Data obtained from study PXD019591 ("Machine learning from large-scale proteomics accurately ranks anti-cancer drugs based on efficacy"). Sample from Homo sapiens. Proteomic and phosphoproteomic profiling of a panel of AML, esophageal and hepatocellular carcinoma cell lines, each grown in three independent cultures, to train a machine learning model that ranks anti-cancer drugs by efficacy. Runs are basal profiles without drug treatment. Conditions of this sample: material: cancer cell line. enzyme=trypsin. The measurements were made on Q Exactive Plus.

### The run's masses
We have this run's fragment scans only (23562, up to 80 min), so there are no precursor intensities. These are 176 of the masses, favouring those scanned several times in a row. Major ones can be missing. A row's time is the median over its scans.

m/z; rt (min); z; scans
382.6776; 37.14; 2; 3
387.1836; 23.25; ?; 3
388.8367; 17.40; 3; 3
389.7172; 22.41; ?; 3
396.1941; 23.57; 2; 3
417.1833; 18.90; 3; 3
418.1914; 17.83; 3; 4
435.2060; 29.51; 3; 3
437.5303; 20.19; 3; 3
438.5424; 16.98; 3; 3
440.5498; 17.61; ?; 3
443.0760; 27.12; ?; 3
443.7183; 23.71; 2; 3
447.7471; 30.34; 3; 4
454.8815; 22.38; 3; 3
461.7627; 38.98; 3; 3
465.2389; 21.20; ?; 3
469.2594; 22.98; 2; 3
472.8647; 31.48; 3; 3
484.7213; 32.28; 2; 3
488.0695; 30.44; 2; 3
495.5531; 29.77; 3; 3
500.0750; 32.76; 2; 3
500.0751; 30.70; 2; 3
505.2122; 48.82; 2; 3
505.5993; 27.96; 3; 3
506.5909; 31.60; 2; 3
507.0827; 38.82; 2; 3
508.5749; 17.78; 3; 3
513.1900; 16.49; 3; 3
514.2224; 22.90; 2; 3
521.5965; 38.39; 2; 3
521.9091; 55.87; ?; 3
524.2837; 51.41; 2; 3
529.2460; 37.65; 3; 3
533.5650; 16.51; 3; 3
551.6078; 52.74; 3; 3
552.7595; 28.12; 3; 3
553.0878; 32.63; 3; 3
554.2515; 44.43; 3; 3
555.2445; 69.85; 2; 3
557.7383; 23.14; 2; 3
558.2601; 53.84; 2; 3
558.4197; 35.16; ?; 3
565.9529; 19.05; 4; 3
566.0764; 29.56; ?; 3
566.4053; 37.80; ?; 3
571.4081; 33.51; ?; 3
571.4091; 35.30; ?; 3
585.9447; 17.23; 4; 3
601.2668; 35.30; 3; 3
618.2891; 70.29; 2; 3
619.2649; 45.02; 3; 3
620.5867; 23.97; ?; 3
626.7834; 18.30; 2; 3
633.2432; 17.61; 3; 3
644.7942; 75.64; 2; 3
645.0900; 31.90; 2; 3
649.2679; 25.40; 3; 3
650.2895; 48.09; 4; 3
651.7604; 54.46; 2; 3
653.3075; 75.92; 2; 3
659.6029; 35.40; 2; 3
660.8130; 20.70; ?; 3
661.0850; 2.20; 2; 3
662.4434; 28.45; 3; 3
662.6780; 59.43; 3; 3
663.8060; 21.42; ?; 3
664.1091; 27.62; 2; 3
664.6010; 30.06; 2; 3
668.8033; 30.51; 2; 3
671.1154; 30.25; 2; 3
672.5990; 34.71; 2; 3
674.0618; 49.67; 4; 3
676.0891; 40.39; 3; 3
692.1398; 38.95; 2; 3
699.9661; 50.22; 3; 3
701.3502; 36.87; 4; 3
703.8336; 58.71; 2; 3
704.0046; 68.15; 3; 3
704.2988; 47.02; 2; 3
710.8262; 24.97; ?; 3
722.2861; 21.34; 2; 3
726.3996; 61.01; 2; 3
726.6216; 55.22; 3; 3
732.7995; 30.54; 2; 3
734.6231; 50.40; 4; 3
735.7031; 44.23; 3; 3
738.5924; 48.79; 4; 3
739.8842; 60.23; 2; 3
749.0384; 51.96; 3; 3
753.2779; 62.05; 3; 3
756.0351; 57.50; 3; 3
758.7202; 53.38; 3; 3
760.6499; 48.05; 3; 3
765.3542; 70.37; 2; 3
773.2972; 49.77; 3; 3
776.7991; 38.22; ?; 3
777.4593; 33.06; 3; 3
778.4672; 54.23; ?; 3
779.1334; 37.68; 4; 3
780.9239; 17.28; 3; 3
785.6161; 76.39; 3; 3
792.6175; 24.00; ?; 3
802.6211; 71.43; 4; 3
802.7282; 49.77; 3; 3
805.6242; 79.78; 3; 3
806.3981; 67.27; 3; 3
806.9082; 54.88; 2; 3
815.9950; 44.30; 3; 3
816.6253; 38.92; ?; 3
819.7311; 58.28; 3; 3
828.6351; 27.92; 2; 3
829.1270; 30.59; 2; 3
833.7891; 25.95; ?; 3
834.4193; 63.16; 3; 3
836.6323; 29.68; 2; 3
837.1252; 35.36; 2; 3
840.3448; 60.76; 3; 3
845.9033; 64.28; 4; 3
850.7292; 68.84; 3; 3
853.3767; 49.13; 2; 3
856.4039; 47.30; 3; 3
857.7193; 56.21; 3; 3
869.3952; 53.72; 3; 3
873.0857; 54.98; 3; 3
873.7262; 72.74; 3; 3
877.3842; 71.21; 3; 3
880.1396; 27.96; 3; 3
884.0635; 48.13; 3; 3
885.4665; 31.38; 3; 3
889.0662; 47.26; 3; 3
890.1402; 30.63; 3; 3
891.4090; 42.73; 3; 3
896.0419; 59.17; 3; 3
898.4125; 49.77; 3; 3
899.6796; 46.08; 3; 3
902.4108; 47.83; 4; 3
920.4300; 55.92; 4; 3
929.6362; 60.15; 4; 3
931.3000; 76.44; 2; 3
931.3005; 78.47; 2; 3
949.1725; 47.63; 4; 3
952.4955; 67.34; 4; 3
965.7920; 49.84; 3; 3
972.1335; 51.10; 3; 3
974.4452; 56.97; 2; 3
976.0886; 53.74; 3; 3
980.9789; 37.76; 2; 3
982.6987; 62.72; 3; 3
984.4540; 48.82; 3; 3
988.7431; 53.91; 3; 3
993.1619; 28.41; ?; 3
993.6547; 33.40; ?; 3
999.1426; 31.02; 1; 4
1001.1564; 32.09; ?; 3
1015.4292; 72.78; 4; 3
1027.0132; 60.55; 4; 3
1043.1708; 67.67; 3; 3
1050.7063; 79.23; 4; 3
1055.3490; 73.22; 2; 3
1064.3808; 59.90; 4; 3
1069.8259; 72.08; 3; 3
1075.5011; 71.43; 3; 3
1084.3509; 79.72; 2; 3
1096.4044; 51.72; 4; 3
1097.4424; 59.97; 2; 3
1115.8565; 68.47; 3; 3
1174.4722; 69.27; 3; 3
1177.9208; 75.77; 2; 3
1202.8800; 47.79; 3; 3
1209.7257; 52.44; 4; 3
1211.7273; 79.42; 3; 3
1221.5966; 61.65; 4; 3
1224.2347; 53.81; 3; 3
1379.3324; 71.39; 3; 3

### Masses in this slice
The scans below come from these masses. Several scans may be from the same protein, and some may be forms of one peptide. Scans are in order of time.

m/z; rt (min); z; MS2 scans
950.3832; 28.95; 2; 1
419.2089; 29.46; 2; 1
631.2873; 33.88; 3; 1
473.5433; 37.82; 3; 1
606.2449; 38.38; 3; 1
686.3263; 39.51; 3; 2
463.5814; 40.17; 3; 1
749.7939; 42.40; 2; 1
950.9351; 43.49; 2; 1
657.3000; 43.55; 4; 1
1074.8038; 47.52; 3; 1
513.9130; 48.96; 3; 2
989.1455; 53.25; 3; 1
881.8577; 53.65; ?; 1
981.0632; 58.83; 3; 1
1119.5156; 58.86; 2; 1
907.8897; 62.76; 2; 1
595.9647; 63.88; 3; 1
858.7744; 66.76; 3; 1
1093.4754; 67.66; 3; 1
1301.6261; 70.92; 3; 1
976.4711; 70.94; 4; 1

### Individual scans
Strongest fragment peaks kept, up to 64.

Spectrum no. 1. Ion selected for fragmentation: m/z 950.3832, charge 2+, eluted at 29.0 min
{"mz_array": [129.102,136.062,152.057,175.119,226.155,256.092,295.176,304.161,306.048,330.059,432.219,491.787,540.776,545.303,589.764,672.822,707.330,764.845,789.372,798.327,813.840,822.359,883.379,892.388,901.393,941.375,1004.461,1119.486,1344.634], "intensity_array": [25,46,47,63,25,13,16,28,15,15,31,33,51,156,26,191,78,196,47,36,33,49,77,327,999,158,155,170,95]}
Identified fragments: y1 +R (175.119), y2 +E (304.161), y3 +Q (432.219), y4 +L (545.303), y6 +ED (789.372), y8 +SQ (1004.461), y9 +D (1119.486), y11 +PK (1344.634), y11(2+) (672.822), y13(2+) +DS[Phospho] (813.840), y12-H3PO4(2+) (707.330), y13-H3PO4(2+) (764.845), y14-H3PO4(2+) (822.359), b3-H2O (256.092), b8-H3PO4 (798.327), precursor-H3PO4(2+) (901.393), precursor-H2O(2+) (941.375), internal PK (226.155)
ID: GTDDS[Phospho]PKDSQEDLQER
How sure: 99%
Also possible: none
Protein: Transcription elongation factor A protein-like 3 (TCEAL3, Q969E4) (or a close relative)

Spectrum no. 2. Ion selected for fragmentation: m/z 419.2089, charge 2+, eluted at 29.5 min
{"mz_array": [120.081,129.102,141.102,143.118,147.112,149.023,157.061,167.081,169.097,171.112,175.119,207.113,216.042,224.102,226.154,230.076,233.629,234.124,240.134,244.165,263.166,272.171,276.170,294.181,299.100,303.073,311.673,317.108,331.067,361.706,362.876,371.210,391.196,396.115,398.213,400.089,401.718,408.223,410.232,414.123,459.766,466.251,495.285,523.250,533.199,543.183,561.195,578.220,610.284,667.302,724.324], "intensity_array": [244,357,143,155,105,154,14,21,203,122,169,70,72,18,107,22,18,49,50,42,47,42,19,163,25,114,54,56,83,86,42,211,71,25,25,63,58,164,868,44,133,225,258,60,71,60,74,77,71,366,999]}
Identified fragments: y1 +K (147.112), y2 +F (294.181), y3 +N (408.223), y4 +D (523.250), y5 +S (610.284), y6 +G (667.302), y7 +G (724.324), b2 +LG (171.112), y1-H2O (129.102), y2-H2O (276.170), y3-NH3 (391.196), a2 (143.118), internal SDN-H2O (299.100), internal SDN (317.108), Imm-F (120.081)
ID: LGGSDNFK
How sure: 99%
Also possible: none
Protein: Prostaglandin E synthase 3 (PTGES3, Q15185)

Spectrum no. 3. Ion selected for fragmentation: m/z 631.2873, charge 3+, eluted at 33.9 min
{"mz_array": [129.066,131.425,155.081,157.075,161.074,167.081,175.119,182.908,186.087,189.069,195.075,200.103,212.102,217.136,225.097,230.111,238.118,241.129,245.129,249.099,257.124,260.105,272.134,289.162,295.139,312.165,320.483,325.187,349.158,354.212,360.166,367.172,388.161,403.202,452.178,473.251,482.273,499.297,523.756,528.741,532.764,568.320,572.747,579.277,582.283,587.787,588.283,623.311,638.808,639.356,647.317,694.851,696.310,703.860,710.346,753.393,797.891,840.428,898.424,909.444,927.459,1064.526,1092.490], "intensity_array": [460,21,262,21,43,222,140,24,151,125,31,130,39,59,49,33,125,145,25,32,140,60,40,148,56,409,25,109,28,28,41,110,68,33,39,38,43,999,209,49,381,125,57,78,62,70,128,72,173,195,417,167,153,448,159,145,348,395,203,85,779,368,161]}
Identified fragments: y1 +R (175.119), y2 +N (289.162), y4 +PI (499.297), y12(2+) (696.310), b2 +AG (129.066), b3 +A (200.103), b4 +G (257.124), b5 +M (388.161), y2-NH3 (272.134), y4-NH3 (482.273), y5-H3PO4 (568.320), y6-H3PO4 (639.356), y6-H2O(2+) (360.166), y7-H3PO4 (753.393), y8-H3PO4 (840.428), y9-H3PO4 (927.459), y10-H3PO4 (1064.526), y10-H3PO4(2+) (532.764), y10-H2O(2+) (572.747), y12-H3PO4(2+) (647.317), y13-H3PO4(2+) (703.860), y15-H3PO4(2+) (797.891), internal GM-CO (161.074), internal NA (186.087), internal GM (189.069), internal TQ-H2O (212.102), internal MI-CO (217.136), internal HS (225.097), internal TQ (230.111), internal MI (245.129), internal AGM (260.105), internal PIN (325.187), internal TQH (367.172), internal GMIT (403.202)
ID: AGAGMITQHSSNAS[Phospho]PINR
How sure: 99%
Also possible: none
Protein: SAFB-like transcription modulator (SLTM, Q9NWH9)

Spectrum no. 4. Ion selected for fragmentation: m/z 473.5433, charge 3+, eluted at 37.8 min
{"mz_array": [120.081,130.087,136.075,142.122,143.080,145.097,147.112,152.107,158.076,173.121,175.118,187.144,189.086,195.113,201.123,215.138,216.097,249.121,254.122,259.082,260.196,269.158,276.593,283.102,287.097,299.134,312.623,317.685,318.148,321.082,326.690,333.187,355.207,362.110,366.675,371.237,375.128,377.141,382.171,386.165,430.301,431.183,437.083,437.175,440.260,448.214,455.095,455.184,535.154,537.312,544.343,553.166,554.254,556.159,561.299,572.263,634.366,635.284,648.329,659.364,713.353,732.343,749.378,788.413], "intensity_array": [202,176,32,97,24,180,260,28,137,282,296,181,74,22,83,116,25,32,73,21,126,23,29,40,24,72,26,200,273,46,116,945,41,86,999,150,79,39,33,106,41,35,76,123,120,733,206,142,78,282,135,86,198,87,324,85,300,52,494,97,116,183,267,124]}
Identified fragments: y1 +R (175.118), y3 +GT (333.187), y4 +D (448.214), y5 +L (561.299), y6 +S (648.329), y7 +T (749.378), y4-NH3 (431.183), y4-NH3(2+) (216.097), y7-NH3 (732.343), y7-NH3(2+) (366.675), b4-H3PO4 (299.134), b5-H3PO4 (386.165), b6-H2O (553.166), b7-H3PO4 (572.263), a2 (145.097), internal TS (189.086), internal VT (201.123)
ID: TAS[Phospho]GSSVTSLDGTR
How sure: 45%
Also possible: T[Phospho]ASGSSVTSLDGTR (40%); TASGS[Phospho]SVTSLDGTR (10%); TASGSS[Phospho]VTSLDGTR (5%)
Protein: Protein NDRG1 (NDRG1, Q92597)

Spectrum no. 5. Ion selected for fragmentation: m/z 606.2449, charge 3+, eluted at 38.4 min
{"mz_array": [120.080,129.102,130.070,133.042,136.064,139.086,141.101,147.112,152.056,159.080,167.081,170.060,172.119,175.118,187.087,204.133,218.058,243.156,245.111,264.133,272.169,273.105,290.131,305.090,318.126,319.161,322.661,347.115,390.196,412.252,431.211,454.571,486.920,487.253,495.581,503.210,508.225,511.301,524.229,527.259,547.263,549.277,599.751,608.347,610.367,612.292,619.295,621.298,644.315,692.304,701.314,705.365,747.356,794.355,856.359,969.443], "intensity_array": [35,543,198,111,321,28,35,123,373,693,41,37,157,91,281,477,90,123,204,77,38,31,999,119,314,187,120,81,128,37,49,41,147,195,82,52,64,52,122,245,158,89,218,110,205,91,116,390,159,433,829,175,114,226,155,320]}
Identified fragments: y1 +K (147.112), y2 +G (204.133), y3 +D (319.161), y4 +A (390.196), y5 +H (527.259), y5(2+) (264.133), b2 +MW (318.126), y1-H2O (129.102), y4-NH3(2+) (187.087), y8-H3PO4 (856.359), y9-H3PO4 (969.443), y10-H3PO4(2+) (549.277), y12-H3PO4(2+) (621.298), y13-H3PO4(2+) (701.314), y14-H3PO4(2+) (794.355), a2 (290.131), internal C[Carbamidomethyl]G (218.058), internal C[Carbamidomethyl]GS (305.090), internal WC[Carbamidomethyl] (347.115), Imm-C(cam) (133.042)
ID: MWC[Carbamidomethyl]GSKLS[Phospho]MEHADGK
How sure: 99%
Also possible: none
Protein: Insulin receptor substrate 2 (IRS2, Q9Y4H2)

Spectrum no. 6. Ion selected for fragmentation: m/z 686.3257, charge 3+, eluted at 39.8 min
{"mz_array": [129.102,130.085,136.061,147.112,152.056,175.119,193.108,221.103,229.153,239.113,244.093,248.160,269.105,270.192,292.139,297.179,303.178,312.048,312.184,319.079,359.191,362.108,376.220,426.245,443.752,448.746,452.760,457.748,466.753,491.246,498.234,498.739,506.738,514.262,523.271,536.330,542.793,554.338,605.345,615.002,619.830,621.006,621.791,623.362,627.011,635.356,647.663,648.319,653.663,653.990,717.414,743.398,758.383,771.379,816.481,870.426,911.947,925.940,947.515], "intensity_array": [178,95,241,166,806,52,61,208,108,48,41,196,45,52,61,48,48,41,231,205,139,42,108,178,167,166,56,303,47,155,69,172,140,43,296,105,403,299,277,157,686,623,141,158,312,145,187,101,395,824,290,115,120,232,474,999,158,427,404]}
Identified fragments: y1 +K (147.112), y2 +T (248.160), y3 +Q (376.220), y4 +D (491.246), y6 +IL (717.414), y7 +V (816.481), y8 +M (947.515), y9(2+) +H (542.793), y11(2+) +PG (619.830), b2 +RI (270.192), y1-H2O (129.102), y1-NH3 (130.085), y3-NH3 (359.191), b4-H3PO4 (426.245), b5-H3PO4 (554.338), b9-H3PO4(2+) (506.738), b11-H3PO4(2+) (621.791), precursor-H3PO4(3+) (653.663), internal PGH (292.139)
ID: RISS[Phospho]KS[Phospho]PGHMVILDQTK
How sure: 60%
Also possible: RIS[Phospho]SKS[Phospho]PGHMVILDQTK (40%)
Protein: SAFB-like transcription modulator (SLTM, Q9NWH9)

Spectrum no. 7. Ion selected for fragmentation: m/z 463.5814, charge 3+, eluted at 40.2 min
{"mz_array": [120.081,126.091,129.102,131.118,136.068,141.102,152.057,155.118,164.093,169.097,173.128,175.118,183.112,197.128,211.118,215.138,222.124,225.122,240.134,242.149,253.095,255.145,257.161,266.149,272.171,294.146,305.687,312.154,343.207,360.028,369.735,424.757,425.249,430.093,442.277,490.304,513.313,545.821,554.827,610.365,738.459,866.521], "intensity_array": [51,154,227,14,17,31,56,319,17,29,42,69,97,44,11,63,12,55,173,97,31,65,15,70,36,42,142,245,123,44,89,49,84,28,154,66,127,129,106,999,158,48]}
Identified fragments: y1 +R (175.118), y2 +P (272.171), y3 +A (343.207), y4 +V (442.277), y5 +A (513.313), y5(2+) (257.161), y6 +P (610.365), y6(2+) (305.687), y7 +K (738.459), y7(2+) (369.735), y8 +Q (866.521), y9(2+) +I (490.304), y10(2+) +E (554.827), y2-NH3 (255.145), y4-NH3 (425.249), y10-H2O(2+) (545.821), b2-H3PO4 (183.112), b3-H3PO4 (312.154), a2 (253.095), internal PA-CO (141.102), internal PA (169.097), internal IQ (242.149)
ID: S[Phospho]LEIQKPAVAPR
How sure: 99%
Also possible: none
Protein: Protein PRRC2A (PRRC2A, P48634)

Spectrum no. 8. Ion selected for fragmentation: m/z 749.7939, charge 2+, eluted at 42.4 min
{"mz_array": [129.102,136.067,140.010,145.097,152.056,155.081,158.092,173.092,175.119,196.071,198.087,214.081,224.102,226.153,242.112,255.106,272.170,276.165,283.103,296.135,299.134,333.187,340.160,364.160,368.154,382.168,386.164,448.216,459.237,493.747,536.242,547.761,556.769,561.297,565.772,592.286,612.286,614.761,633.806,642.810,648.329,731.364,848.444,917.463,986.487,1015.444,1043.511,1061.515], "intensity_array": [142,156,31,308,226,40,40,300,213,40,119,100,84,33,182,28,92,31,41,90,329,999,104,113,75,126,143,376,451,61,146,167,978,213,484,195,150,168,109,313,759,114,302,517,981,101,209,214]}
Identified fragments: y1 +R (175.119), y2 +T (276.165), y3 +G (333.187), y4 +D (448.216), y5 +L (561.297), y6 +S (648.329), y8 +VT (848.444), y9 +S[Phospho] (1015.444), b2 +TA (173.092), y1-NH3 (158.092), y7-H2O (731.364), y9-H3PO4 (917.463), y9-H3PO4(2+) (459.237), y11-H3PO4 (1061.515), y12-H3PO4(2+) (614.761), b2-H2O (155.081), b3-H3PO4 (242.112), b4-H3PO4 (299.134), b5-H3PO4 (386.164), a2 (145.097)
ID: TAS[Phospho]GSS[Phospho]VTSLDGTR
How sure: 95%
Also possible: none
Protein: Protein NDRG1 (NDRG1, Q92597)

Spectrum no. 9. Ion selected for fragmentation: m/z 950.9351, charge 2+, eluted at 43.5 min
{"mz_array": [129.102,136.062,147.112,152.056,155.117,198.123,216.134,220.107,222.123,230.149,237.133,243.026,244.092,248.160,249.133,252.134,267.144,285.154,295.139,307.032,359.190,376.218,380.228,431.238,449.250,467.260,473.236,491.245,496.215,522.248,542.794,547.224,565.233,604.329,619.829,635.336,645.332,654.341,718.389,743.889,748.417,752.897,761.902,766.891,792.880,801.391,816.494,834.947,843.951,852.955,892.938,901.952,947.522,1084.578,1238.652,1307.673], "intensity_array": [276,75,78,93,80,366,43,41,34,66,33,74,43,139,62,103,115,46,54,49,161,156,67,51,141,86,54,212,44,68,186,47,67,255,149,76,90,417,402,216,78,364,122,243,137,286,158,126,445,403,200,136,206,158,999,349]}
Identified fragments: y1 +K (147.112), y2 +T (248.160), y3 +Q (376.218), y4 +D (491.245), y5 +L (604.329), y8 +MVI (947.522), y9 +H (1084.578), y9(2+) (542.794), y11 +PG (1238.652), y11(2+) (619.829), b4 (496.215), y1-H2O (129.102), y2-H2O (230.149), y3-NH3 (359.190), y4-H2O (473.236), y12-H3PO4 (1307.673), y12-H3PO4(2+) (654.341), y13-H3PO4(2+) (718.389), y14-H3PO4(2+) (761.902), b5-H3PO4 (565.233), precursor-H3PO4(2+) (901.952), internal SK-H2O (198.123), internal SK (216.134), internal DQ (244.092), internal PGHMV (522.248), internal PGHMVI (635.336)
ID: IS[Phospho]SKS[Phospho]PGHMVILDQTK
How sure: 90%
Also possible: ISS[Phospho]KS[Phospho]PGHMVILDQTK (10%)
Protein: SAFB-like transcription modulator (SLTM, Q9NWH9)

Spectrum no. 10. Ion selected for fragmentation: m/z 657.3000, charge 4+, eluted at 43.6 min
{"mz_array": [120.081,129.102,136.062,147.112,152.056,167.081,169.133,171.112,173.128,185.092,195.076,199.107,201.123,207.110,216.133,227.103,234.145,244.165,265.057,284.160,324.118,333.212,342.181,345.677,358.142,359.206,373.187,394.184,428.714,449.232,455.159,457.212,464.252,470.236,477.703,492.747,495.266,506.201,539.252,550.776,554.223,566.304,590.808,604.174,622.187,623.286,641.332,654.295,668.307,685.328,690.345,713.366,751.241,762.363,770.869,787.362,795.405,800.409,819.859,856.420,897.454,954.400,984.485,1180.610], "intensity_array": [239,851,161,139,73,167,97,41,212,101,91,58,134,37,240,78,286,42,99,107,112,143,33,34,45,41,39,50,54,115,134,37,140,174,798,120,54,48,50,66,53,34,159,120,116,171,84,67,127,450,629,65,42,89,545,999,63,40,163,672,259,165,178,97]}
Identified fragments: y1 +K (147.112), y2 +P (244.165), y4 +HN (495.266), y5 +A (566.304), y6 +F (713.366), y7 +S (800.409), y8 +P (897.454), y8(2+) (449.232), y9 +S (984.485), y9(2+) (492.747), y11 +PV (1180.610), y11(2+) (590.808), y12(2+) +T (641.332), b5 (622.187), y1-H2O (129.102), b5-H2O (604.174), b6-H2O (751.241), Imm-F (120.081)
ID: HS[Phospho]SETFSSTTTVTPVSPSFAHNPK
How sure: 65%
Also possible: HSS[Phospho]ETFSSTTTVTPVSPSFAHNPK (25%)
Protein: Insulin receptor substrate 2 (IRS2, Q9Y4H2)

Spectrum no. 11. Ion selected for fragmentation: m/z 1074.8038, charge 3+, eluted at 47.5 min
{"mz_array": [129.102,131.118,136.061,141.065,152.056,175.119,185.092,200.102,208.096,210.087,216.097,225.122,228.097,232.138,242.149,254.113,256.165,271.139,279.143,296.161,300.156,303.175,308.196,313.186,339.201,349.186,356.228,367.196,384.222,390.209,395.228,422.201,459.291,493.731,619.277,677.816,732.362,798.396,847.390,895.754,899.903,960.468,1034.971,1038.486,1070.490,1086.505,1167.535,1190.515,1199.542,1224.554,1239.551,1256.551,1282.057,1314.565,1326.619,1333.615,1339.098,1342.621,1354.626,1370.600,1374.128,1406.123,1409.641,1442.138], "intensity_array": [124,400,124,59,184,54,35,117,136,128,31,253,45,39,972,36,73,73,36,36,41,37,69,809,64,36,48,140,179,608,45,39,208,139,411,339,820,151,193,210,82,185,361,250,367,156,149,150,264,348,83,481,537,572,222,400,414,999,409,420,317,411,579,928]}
Identified fragments: y1 +R (175.119), y2 +G (232.138), y3 +A (303.175), y4 +S (390.209), y7 +GGD (619.277), y8 +L (732.362), y9 +D (847.390), y10 +L (960.468), b2 +LQ (242.149), b3 +A (313.186), b4 +A (384.222), b13 (1326.619), y12-H3PO4 (1086.505), y15-H3PO4 (1354.626), y15-H3PO4(2+) (677.816), y19-H3PO4(2+) (899.903), y22-H3PO4(2+) (1034.971), y23-H3PO4(2+) (1070.490), y25-H3PO4(2+) (1199.542), y27-H3PO4(2+) (1314.565), y30-H3PO4(2+) (1442.138), b2-NH3 (225.122), b3-NH3 (296.161), b4-NH3 (367.196), a4 (356.228), internal QA (200.102), internal SAG (216.097), internal AAL (256.165), internal QAA (271.139), internal ALD (300.156)
ID: LQAALDDEEAGGRPAM[Oxidation]EPGNGS[Phospho]LDLGGDSAGR
How sure: 99%
Also possible: none
Protein: Heterogeneous nuclear ribonucleoprotein U (HNRNPU, Q00839)

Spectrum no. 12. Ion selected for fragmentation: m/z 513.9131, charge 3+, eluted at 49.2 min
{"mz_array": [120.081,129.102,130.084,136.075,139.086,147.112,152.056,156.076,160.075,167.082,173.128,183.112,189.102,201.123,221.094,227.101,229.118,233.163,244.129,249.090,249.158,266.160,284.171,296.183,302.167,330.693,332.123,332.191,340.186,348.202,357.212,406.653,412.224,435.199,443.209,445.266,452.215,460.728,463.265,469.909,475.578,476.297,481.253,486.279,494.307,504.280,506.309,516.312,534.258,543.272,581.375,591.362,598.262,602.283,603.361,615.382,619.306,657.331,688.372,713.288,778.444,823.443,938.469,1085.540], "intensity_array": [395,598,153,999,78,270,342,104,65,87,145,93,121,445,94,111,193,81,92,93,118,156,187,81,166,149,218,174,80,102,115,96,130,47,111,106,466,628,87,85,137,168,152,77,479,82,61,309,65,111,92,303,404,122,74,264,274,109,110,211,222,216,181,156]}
Identified fragments: y1 +K (147.112), y2 +H (284.171), y4 +PL (494.307), y5 +P (591.362), y5(2+) (296.183), b2 +KD (244.129), b3 +L (357.212), b4 +F (504.280), b5 +D (619.306), y1-H2O (129.102), y1-NH3 (130.084), y2-H2O (266.160), y4-H2O (476.297), y6-H3PO4(2+) (330.693), y7-H3PO4 (823.443), y7-H3PO4(2+) (412.224), y8-H3PO4 (938.469), y9-H3PO4 (1085.540), y9-H3PO4(2+) (543.272), y11-H3PO4(2+) (657.331), b2-NH3 (227.101), b3-NH3 (340.186), b5-NH3 (602.283), precursor-H3PO4(3+) (481.253), internal DL-CO (201.123), internal DL (229.118), internal PLH (348.202), Imm-F (120.081), Imm-Y (136.075)
ID: KDLFDYS[Phospho]PPLHK
How sure: 99%
Also possible: none
Protein: Bcl-2-associated transcription factor 1 (BCLAF1, Q9NYF8)

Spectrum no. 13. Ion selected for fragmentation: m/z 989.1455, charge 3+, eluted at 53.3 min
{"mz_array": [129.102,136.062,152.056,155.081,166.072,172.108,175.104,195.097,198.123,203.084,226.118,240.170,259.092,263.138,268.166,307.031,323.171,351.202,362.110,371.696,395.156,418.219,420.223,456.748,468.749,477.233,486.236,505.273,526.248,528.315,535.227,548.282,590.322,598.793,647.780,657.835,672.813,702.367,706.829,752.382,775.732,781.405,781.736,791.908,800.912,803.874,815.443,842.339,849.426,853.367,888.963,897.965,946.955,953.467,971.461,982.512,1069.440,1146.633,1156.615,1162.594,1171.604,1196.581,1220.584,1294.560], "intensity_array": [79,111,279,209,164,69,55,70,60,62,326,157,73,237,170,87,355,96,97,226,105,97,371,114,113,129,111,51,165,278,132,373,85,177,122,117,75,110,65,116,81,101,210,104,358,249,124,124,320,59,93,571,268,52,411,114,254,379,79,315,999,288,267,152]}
Identified fragments: y3 +WGR (418.219), y9 (1069.440), y9(2+) (535.227), y11 +PQ (1294.560), y11(2+) (647.780), y17(2+) (946.955), y22(2+) (1220.584), b2 +EE (259.092), b5 +PGL (526.248), y6-H3PO4 (702.367), y9-H3PO4 (971.461), y9-H3PO4(2+) (486.236), y11-H3PO4 (1196.581), y11-H3PO4(2+) (598.793), y14-H3PO4(2+) (752.382), y15-H3PO4(2+) (800.912), y17-H3PO4(2+) (897.965), y22-H3PO4(2+) (1171.604), b4-H2O (395.156), internal PG (155.081), internal PQ-CO (198.123), internal PQ (226.118), internal PGL (268.166), internal PPQ (323.171), internal PPQP (420.223), internal PPQPQ (548.282)
ID: EEPGLPPQPQPPPPPLPQPGDKS[Phospho]SWGR
How sure: 50%
Also possible: EEPGLPPQPQPPPPPLPQPGDKSS[Phospho]WGR (40%)
Protein: Insulin receptor substrate 2 (IRS2, Q9Y4H2)

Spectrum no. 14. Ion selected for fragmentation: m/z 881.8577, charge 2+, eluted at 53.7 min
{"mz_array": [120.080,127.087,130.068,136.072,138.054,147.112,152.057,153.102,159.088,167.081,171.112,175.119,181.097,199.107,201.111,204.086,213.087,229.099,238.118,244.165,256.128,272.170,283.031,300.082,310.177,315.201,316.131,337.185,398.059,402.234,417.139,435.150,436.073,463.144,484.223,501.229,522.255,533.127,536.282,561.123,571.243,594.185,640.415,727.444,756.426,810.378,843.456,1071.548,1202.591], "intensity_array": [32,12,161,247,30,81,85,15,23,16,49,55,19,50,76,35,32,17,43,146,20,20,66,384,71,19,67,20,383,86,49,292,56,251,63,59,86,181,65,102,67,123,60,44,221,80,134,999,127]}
Identified fragments: y1 +K (147.112), y2 +P (244.165), y3 +A (315.201), y4 +S (402.234), y8 (756.426), y9 +S (843.456), y11 +PM (1071.548), y11(2+) (536.282), y12 +M (1202.591), b2 +S[Phospho]D (283.031), b3 +D (398.059), b4 +Y (561.123), b3-H3PO4 (300.082), b4-H3PO4 (463.144), b5-H3PO4 (594.185), a4 (533.127), internal MP (229.099), internal SPA-H2O (238.118), internal SPA (256.128), internal PMS (316.131), internal PMSPA (484.223)
ID: S[Phospho]DDYMPMSPASVSAPK
How sure: 99%
Also possible: none
Protein: Insulin receptor substrate 2 (IRS2, Q9Y4H2)

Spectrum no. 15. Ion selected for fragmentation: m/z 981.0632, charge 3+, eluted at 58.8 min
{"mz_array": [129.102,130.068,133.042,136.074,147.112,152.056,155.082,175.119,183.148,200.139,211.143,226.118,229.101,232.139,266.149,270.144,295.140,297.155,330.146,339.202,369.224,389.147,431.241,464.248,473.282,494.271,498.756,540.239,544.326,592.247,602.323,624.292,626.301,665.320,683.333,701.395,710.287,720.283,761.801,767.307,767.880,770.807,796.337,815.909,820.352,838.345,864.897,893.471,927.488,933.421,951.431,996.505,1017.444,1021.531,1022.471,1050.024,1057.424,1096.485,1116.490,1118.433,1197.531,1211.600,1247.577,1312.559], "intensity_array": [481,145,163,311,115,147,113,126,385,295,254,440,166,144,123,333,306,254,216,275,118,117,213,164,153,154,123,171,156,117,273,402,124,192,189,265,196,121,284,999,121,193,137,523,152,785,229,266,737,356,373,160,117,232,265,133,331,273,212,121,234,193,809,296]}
Identified fragments: y1 +R (175.119), y7 (710.287), y8 +G (767.307), y9 +A (838.345), y10 +L (951.431), y11 +A (1022.471), y14 +PGA (1247.577), y14(2+) (624.292), y10-H2O (933.421), internal PGA (226.118), internal PGAA (297.155), internal PMT (330.146), Imm-C(cam) (133.042), Imm-Y (136.074)
ID: S[Phospho]SSSNLGADDGYMPMTPGAALAGSGSGSC[Carbamidomethyl]R
How sure: 20%
Also possible: SSSS[Phospho]NLGADDGYMPMTPGAALAGSGSGSC[Carbamidomethyl]R (15%); SSS[Phospho]SNLGADDGYMPMTPGAALAGSGSGSC[Carbamidomethyl]R (5%); SS[Phospho]SSNLGADDGYMPMTPGAALAGSGSGSC[Carbamidomethyl]R (5%)
Protein: Insulin receptor substrate 2 (IRS2, Q9Y4H2), if the peptide is right

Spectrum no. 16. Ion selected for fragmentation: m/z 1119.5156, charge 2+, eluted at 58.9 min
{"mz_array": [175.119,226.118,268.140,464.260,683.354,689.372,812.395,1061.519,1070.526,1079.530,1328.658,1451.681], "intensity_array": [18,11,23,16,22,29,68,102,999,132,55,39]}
Identified fragments: y1 +R (175.119), y5 (683.354), y6 +E (812.395), b2 +[Gln->pyro-Glu]-QR (268.140), b4 +PV (464.260), b6 +PQ (689.372), y13-H3PO4 (1451.681), b13-H3PO4 (1328.658), precursor-H3PO4(2+) (1070.526), internal PQ (226.118)
ID: [Gln->pyro-Glu]-QRPVPQPS[Phospho]SASLDEYTLMR
How sure: 30%
Also possible: [Gln->pyro-Glu]-QRPVPQPSSAS[Phospho]LDEYTLMR (30%); [Gln->pyro-Glu]-QRPVPQPSS[Phospho]ASLDEYTLMR (30%)
Protein: Insulin receptor substrate 2 (IRS2, Q9Y4H2)

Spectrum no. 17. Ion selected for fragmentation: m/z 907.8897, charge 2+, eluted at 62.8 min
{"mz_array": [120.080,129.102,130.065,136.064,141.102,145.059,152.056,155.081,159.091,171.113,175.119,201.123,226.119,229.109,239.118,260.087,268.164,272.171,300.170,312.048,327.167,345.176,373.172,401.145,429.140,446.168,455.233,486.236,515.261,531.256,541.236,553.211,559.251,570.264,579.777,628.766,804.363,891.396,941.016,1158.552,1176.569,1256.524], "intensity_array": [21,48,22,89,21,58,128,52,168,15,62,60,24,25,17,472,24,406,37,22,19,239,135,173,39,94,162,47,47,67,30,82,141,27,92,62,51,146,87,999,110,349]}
Identified fragments: y1 +R (175.119), y2 +P (272.171), y4 +NS[Phospho] (553.211), y11 (1256.524), y11(2+) (628.766), b2 +SG (145.059), b3 +D (260.087), b4 +I (373.172), b5 +W (559.251), y4-H3PO4 (455.233), y5-H3PO4 (570.264), y7-H3PO4 (804.363), y8-H3PO4 (891.396), y10-H3PO4(2+) (531.256), y11-H3PO4 (1158.552), y11-H3PO4(2+) (579.777), b5-H2O (541.236), a4 (345.176), internal PG (155.081), internal GL (171.113), internal LS (201.123), internal PGL (268.164), internal IW (300.170), Imm-W (159.091)
ID: SGDIWPGLSAYDNS[Phospho]PR
How sure: 99%
Also possible: none
Protein: Bcl-2-associated transcription factor 1 (BCLAF1, Q9NYF8)

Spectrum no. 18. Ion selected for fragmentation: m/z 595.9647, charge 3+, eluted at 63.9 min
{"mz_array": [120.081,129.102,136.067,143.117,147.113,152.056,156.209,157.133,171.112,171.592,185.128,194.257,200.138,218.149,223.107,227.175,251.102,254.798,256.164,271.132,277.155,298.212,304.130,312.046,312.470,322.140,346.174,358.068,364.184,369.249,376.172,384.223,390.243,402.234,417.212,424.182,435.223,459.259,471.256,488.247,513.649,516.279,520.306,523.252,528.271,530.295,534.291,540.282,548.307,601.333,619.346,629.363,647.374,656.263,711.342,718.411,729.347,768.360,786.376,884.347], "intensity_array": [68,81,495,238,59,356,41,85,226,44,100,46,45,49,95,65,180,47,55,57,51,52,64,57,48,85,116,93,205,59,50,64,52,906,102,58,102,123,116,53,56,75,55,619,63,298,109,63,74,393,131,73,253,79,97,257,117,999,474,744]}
Identified fragments: y1 +K (147.113), y2 +A (218.149), y4 +PS (402.234), y6 +SS[Phospho] (656.263), y9 +GGN (884.347), b2 +VA (171.112), b5 +SYL (534.291), b6 +L (647.374), b7 +A (718.411), y1-H2O (129.102), y2-H2O (200.138), y4-H2O (384.223), y5-H3PO4 (471.256), y8-H3PO4 (729.347), y9-H3PO4 (786.376), b5-H2O (516.279), b6-H2O (629.363), a2 (143.117), internal LAA (256.164), internal LLA (298.212), internal ASY-H2O (304.130), internal ASY (322.140), internal SYL-H2O (346.174), internal SYL (364.184), internal LLAA (369.249), internal ASYL (435.223)
ID: VASYLLAALGGNSS[Phospho]PSAK
How sure: 90%
Also possible: VASYLLAALGGNS[Phospho]SPSAK (5%)
Protein: Large ribosomal subunit protein P2 (RPLP2, P05387)

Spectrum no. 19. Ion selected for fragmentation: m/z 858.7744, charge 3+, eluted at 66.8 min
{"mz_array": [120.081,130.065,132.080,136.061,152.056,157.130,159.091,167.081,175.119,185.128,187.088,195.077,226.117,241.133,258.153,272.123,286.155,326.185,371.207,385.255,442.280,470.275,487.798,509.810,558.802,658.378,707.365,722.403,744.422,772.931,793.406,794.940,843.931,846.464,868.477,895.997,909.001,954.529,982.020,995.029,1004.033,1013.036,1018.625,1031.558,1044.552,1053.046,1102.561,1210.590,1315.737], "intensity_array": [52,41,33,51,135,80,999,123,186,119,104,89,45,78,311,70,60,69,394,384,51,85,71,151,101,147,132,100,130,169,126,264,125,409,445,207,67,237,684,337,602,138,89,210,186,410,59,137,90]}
Identified fragments: y1 +R (175.119), y3 +PL (385.255), y9(2+) (558.802), y12(2+) +PAE (707.365), y14(2+) +AT (793.406), y15(2+) +T (843.931), y20(2+) (1102.561), b2 +LA (185.128), b3 +W (371.207), b4 +V (470.275), y9-H3PO4(2+) (509.810), y12-H3PO4 (1315.737), y12-H3PO4(2+) (658.378), y14-H3PO4(2+) (744.422), y15-H3PO4(2+) (794.940), y16-H3PO4(2+) (868.477), y19-H3PO4(2+) (1004.033), a4 (442.280), internal VGD (272.123), internal WV (286.155), Imm-F (120.081), Imm-W (159.091)
ID: LAWVGDVFTATPAEPRPLTS[Phospho]PLR
How sure: 80%
Also possible: LAWVGDVFTATPAEPRPLT[Phospho]SPLR (10%)
Protein: Protein PRRC2A (PRRC2A, P48634)

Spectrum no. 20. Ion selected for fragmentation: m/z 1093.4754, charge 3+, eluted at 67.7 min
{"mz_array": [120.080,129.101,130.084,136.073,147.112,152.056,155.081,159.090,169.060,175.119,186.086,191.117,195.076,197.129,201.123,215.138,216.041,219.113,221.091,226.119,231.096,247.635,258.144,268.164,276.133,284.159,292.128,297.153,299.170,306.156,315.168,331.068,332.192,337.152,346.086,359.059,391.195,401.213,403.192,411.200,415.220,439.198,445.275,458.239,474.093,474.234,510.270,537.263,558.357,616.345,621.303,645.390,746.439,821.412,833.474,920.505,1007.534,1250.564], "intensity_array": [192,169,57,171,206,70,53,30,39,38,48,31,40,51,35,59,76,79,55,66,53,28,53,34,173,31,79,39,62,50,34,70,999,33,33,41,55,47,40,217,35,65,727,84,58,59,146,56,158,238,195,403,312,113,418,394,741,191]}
Identified fragments: y1 +K (147.112), y3 +GQ (332.192), y4 +L (445.275), y5 +L (558.357), y6 +S (645.390), y7 +T (746.439), y8 +S (833.474), y9 +S (920.505), y10 +S (1007.534), y11 +Y[Phospho] (1250.564), b2 +FA (219.113), b3 +G (276.133), b4 +Y (439.198), y1-H2O (129.101), y1-NH3 (130.084), y2-NH3 (258.144), y3-NH3 (315.168), b6-H2O (621.303), b8-H2O (821.412), a2 (191.117), a4 (411.200), internal GQ (186.086), internal VT (201.123), internal GY (221.091), internal TE (231.096), internal AGY (292.128), internal LGQ (299.170), internal Y[Phospho]S (331.068), internal DDD (346.086), internal AGYV (391.195), internal ATEL (415.220), internal DDY[Phospho] (474.093), Imm-F (120.080), Imm-Y(ph) (216.041)
ID: FAGYVTSIAATELEDDDDDY[Phospho]SSSTSLLGQK
How sure: 30%
Also possible: FAGYVTS[Phospho]IAATELEDDDDDYSSSTSLLGQK (25%); FAGYVT[Phospho]SIAATELEDDDDDYSSSTSLLGQK (20%); FAGYVTSIAAT[Phospho]ELEDDDDDYSSSTSLLGQK (15%)
Protein: Splicing factor 3B subunit 1 (SF3B1, O75533)

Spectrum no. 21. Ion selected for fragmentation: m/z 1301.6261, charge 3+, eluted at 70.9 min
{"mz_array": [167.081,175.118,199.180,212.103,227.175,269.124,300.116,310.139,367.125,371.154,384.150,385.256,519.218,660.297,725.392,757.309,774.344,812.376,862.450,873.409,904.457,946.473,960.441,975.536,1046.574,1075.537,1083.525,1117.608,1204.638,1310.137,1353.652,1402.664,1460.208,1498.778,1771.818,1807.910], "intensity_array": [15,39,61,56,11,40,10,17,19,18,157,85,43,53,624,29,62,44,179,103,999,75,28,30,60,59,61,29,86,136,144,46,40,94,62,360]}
Identified fragments: y1 +R (175.118), y3 +PL (385.256), y7 (725.392), y8 +H (862.450), y9 +L (975.536), y10 +A (1046.574), y11 +A (1117.608), y12 +S (1204.638), y14 +FF (1498.778), y17 +PPD (1807.910), y17(2+) (904.457), b2 +LL (227.175), y18-NH3(2+) (946.473), y21-H3PO4(2+) (1075.537), y26-H3PO4(2+) (1310.137), y29-H3PO4(2+) (1460.208), a2 (199.180), internal PN (212.103), internal PNG (269.124), internal PSD (300.116), internal PPD (310.139), internal PSDA (371.154), internal PNGD (384.150), internal PNGDYL (660.297)
ID: LLPNGDYLNVSPSDAVTT[Phospho]GTPPDFFSAALHPGGEPLR
How sure: 30%
Also possible: LLPNGDYLNVSPSDAVT[Phospho]TGTPPDFFSAALHPGGEPLR (30%); LLPNGDYLNVSPSDAVTTGT[Phospho]PPDFFSAALHPGGEPLR (20%); LLPNGDYLNVSPS[Phospho]DAVTTGTPPDFFSAALHPGGEPLR (5%)
Protein: Insulin receptor substrate 2 (IRS2, Q9Y4H2)

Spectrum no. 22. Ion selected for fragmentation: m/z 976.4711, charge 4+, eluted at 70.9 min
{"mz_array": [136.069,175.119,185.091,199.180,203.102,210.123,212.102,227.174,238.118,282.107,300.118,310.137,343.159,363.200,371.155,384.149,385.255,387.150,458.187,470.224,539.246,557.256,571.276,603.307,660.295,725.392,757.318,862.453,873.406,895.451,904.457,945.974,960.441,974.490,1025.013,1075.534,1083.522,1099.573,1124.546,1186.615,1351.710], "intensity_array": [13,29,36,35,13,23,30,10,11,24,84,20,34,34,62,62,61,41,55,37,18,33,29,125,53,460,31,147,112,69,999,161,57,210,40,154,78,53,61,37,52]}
Identified fragments: y1 +R (175.119), y3 +PL (385.255), y7 (725.392), y7(2+) (363.200), y8 +H (862.453), y13 (1351.710), y17(2+) (904.457), y17(3+) (603.307), b2 +LL (227.174), b10 (1099.573), b11 +S (1186.615), y17-H2O(2+) (895.451), y18-H3PO4(2+) (945.974), y19-H3PO4(2+) (974.490), y20-H3PO4(2+) (1025.013), y21-H3PO4(2+) (1075.534), a2 (199.180), internal SP (185.091), internal TT (203.102), internal PN (212.102), internal PSD-H2O (282.107), internal PSD (300.118), internal PPD (310.137), internal PSDA (371.155), internal PNGD (384.149), internal SPSD (387.150), internal PSDAV (470.224), internal PNGDYL (660.295)
ID: LLPNGDYLNVSPSDAVTTGT[Phospho]PPDFFSAALHPGGEPLR
How sure: 90%
Also possible: none
Protein: Insulin receptor substrate 2 (IRS2, Q9Y4H2)

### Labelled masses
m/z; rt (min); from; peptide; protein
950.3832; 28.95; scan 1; GTDDS[Phospho]PKDSQEDLQER; TCEAL3 (or a close relative)
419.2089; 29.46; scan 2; LGGSDNFK; PTGES3
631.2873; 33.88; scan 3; AGAGMITQHSSNAS[Phospho]PINR; SLTM
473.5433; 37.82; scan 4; TAS[Phospho]GSSVTSLDGTR (site uncertain); NDRG1
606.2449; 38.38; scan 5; MWC[Carbamidomethyl]GSKLS[Phospho]MEHADGK; IRS2
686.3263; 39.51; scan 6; RISS[Phospho]KS[Phospho]PGHMVILDQTK (site uncertain); SLTM
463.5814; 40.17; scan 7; S[Phospho]LEIQKPAVAPR; PRRC2A
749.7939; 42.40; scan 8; TAS[Phospho]GSS[Phospho]VTSLDGTR; NDRG1
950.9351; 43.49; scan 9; IS[Phospho]SKS[Phospho]PGHMVILDQTK (site uncertain); SLTM
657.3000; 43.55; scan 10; HS[Phospho]SETFSSTTTVTPVSPSFAHNPK (site uncertain); IRS2
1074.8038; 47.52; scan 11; LQAALDDEEAGGRPAM[Oxidation]EPGNGS[Phospho]LDLGGDSAGR; HNRNPU
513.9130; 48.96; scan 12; KDLFDYS[Phospho]PPLHK; BCLAF1
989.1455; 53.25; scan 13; EEPGLPPQPQPPPPPLPQPGDKS[Phospho]SWGR (site uncertain); IRS2
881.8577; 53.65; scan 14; S[Phospho]DDYMPMSPASVSAPK; IRS2
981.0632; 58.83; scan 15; S[Phospho]SSSNLGADDGYMPMTPGAALAGSGSGSC[Carbamidomethyl]R (only a guess); IRS2, if the peptide is right
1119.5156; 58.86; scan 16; [Gln->pyro-Glu]-QRPVPQPS[Phospho]SASLDEYTLMR (site uncertain); IRS2
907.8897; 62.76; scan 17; SGDIWPGLSAYDNS[Phospho]PR; BCLAF1
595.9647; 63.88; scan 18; VASYLLAALGGNSS[Phospho]PSAK (site uncertain); RPLP2
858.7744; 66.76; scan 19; LAWVGDVFTATPAEPRPLTS[Phospho]PLR (site uncertain); PRRC2A
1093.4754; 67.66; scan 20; FAGYVTSIAATELEDDDDDY[Phospho]SSSTSLLGQK (site uncertain); SF3B1
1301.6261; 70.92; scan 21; LLPNGDYLNVSPSDAVTT[Phospho]GTPPDFFSAALHPGGEPLR (site uncertain); IRS2
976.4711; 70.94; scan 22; LLPNGDYLNVSPSDAVTTGT[Phospho]PPDFFSAALHPGGEPLR; IRS2

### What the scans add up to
- Scans 3, 6 and 9: 3 peptides of SAFB-like transcription modulator (SLTM, Q9NWH9). These scans cover residues 548-564 and 989-1006 of its 1034 residues.
- Scans 5, 10, 13, 14, 16, 21 and 22: 6 peptides of Insulin receptor substrate 2 (IRS2, Q9Y4H2). These scans cover residues 584-602, 672-687, 745-796, 1147-1170 and 1260-1286 of its 1338 residues. Scan 15 may belong here too.
- Scans 7 and 19: 2 peptides of Protein PRRC2A (PRRC2A, P48634). These scans cover residues 30-41 and 789-811 of its 2157 residues.
- Scans 12 and 17: 2 peptides of Bcl-2-associated transcription factor 1 (BCLAF1, Q9NYF8). These scans cover residues 209-224 and 506-517 of its 920 residues.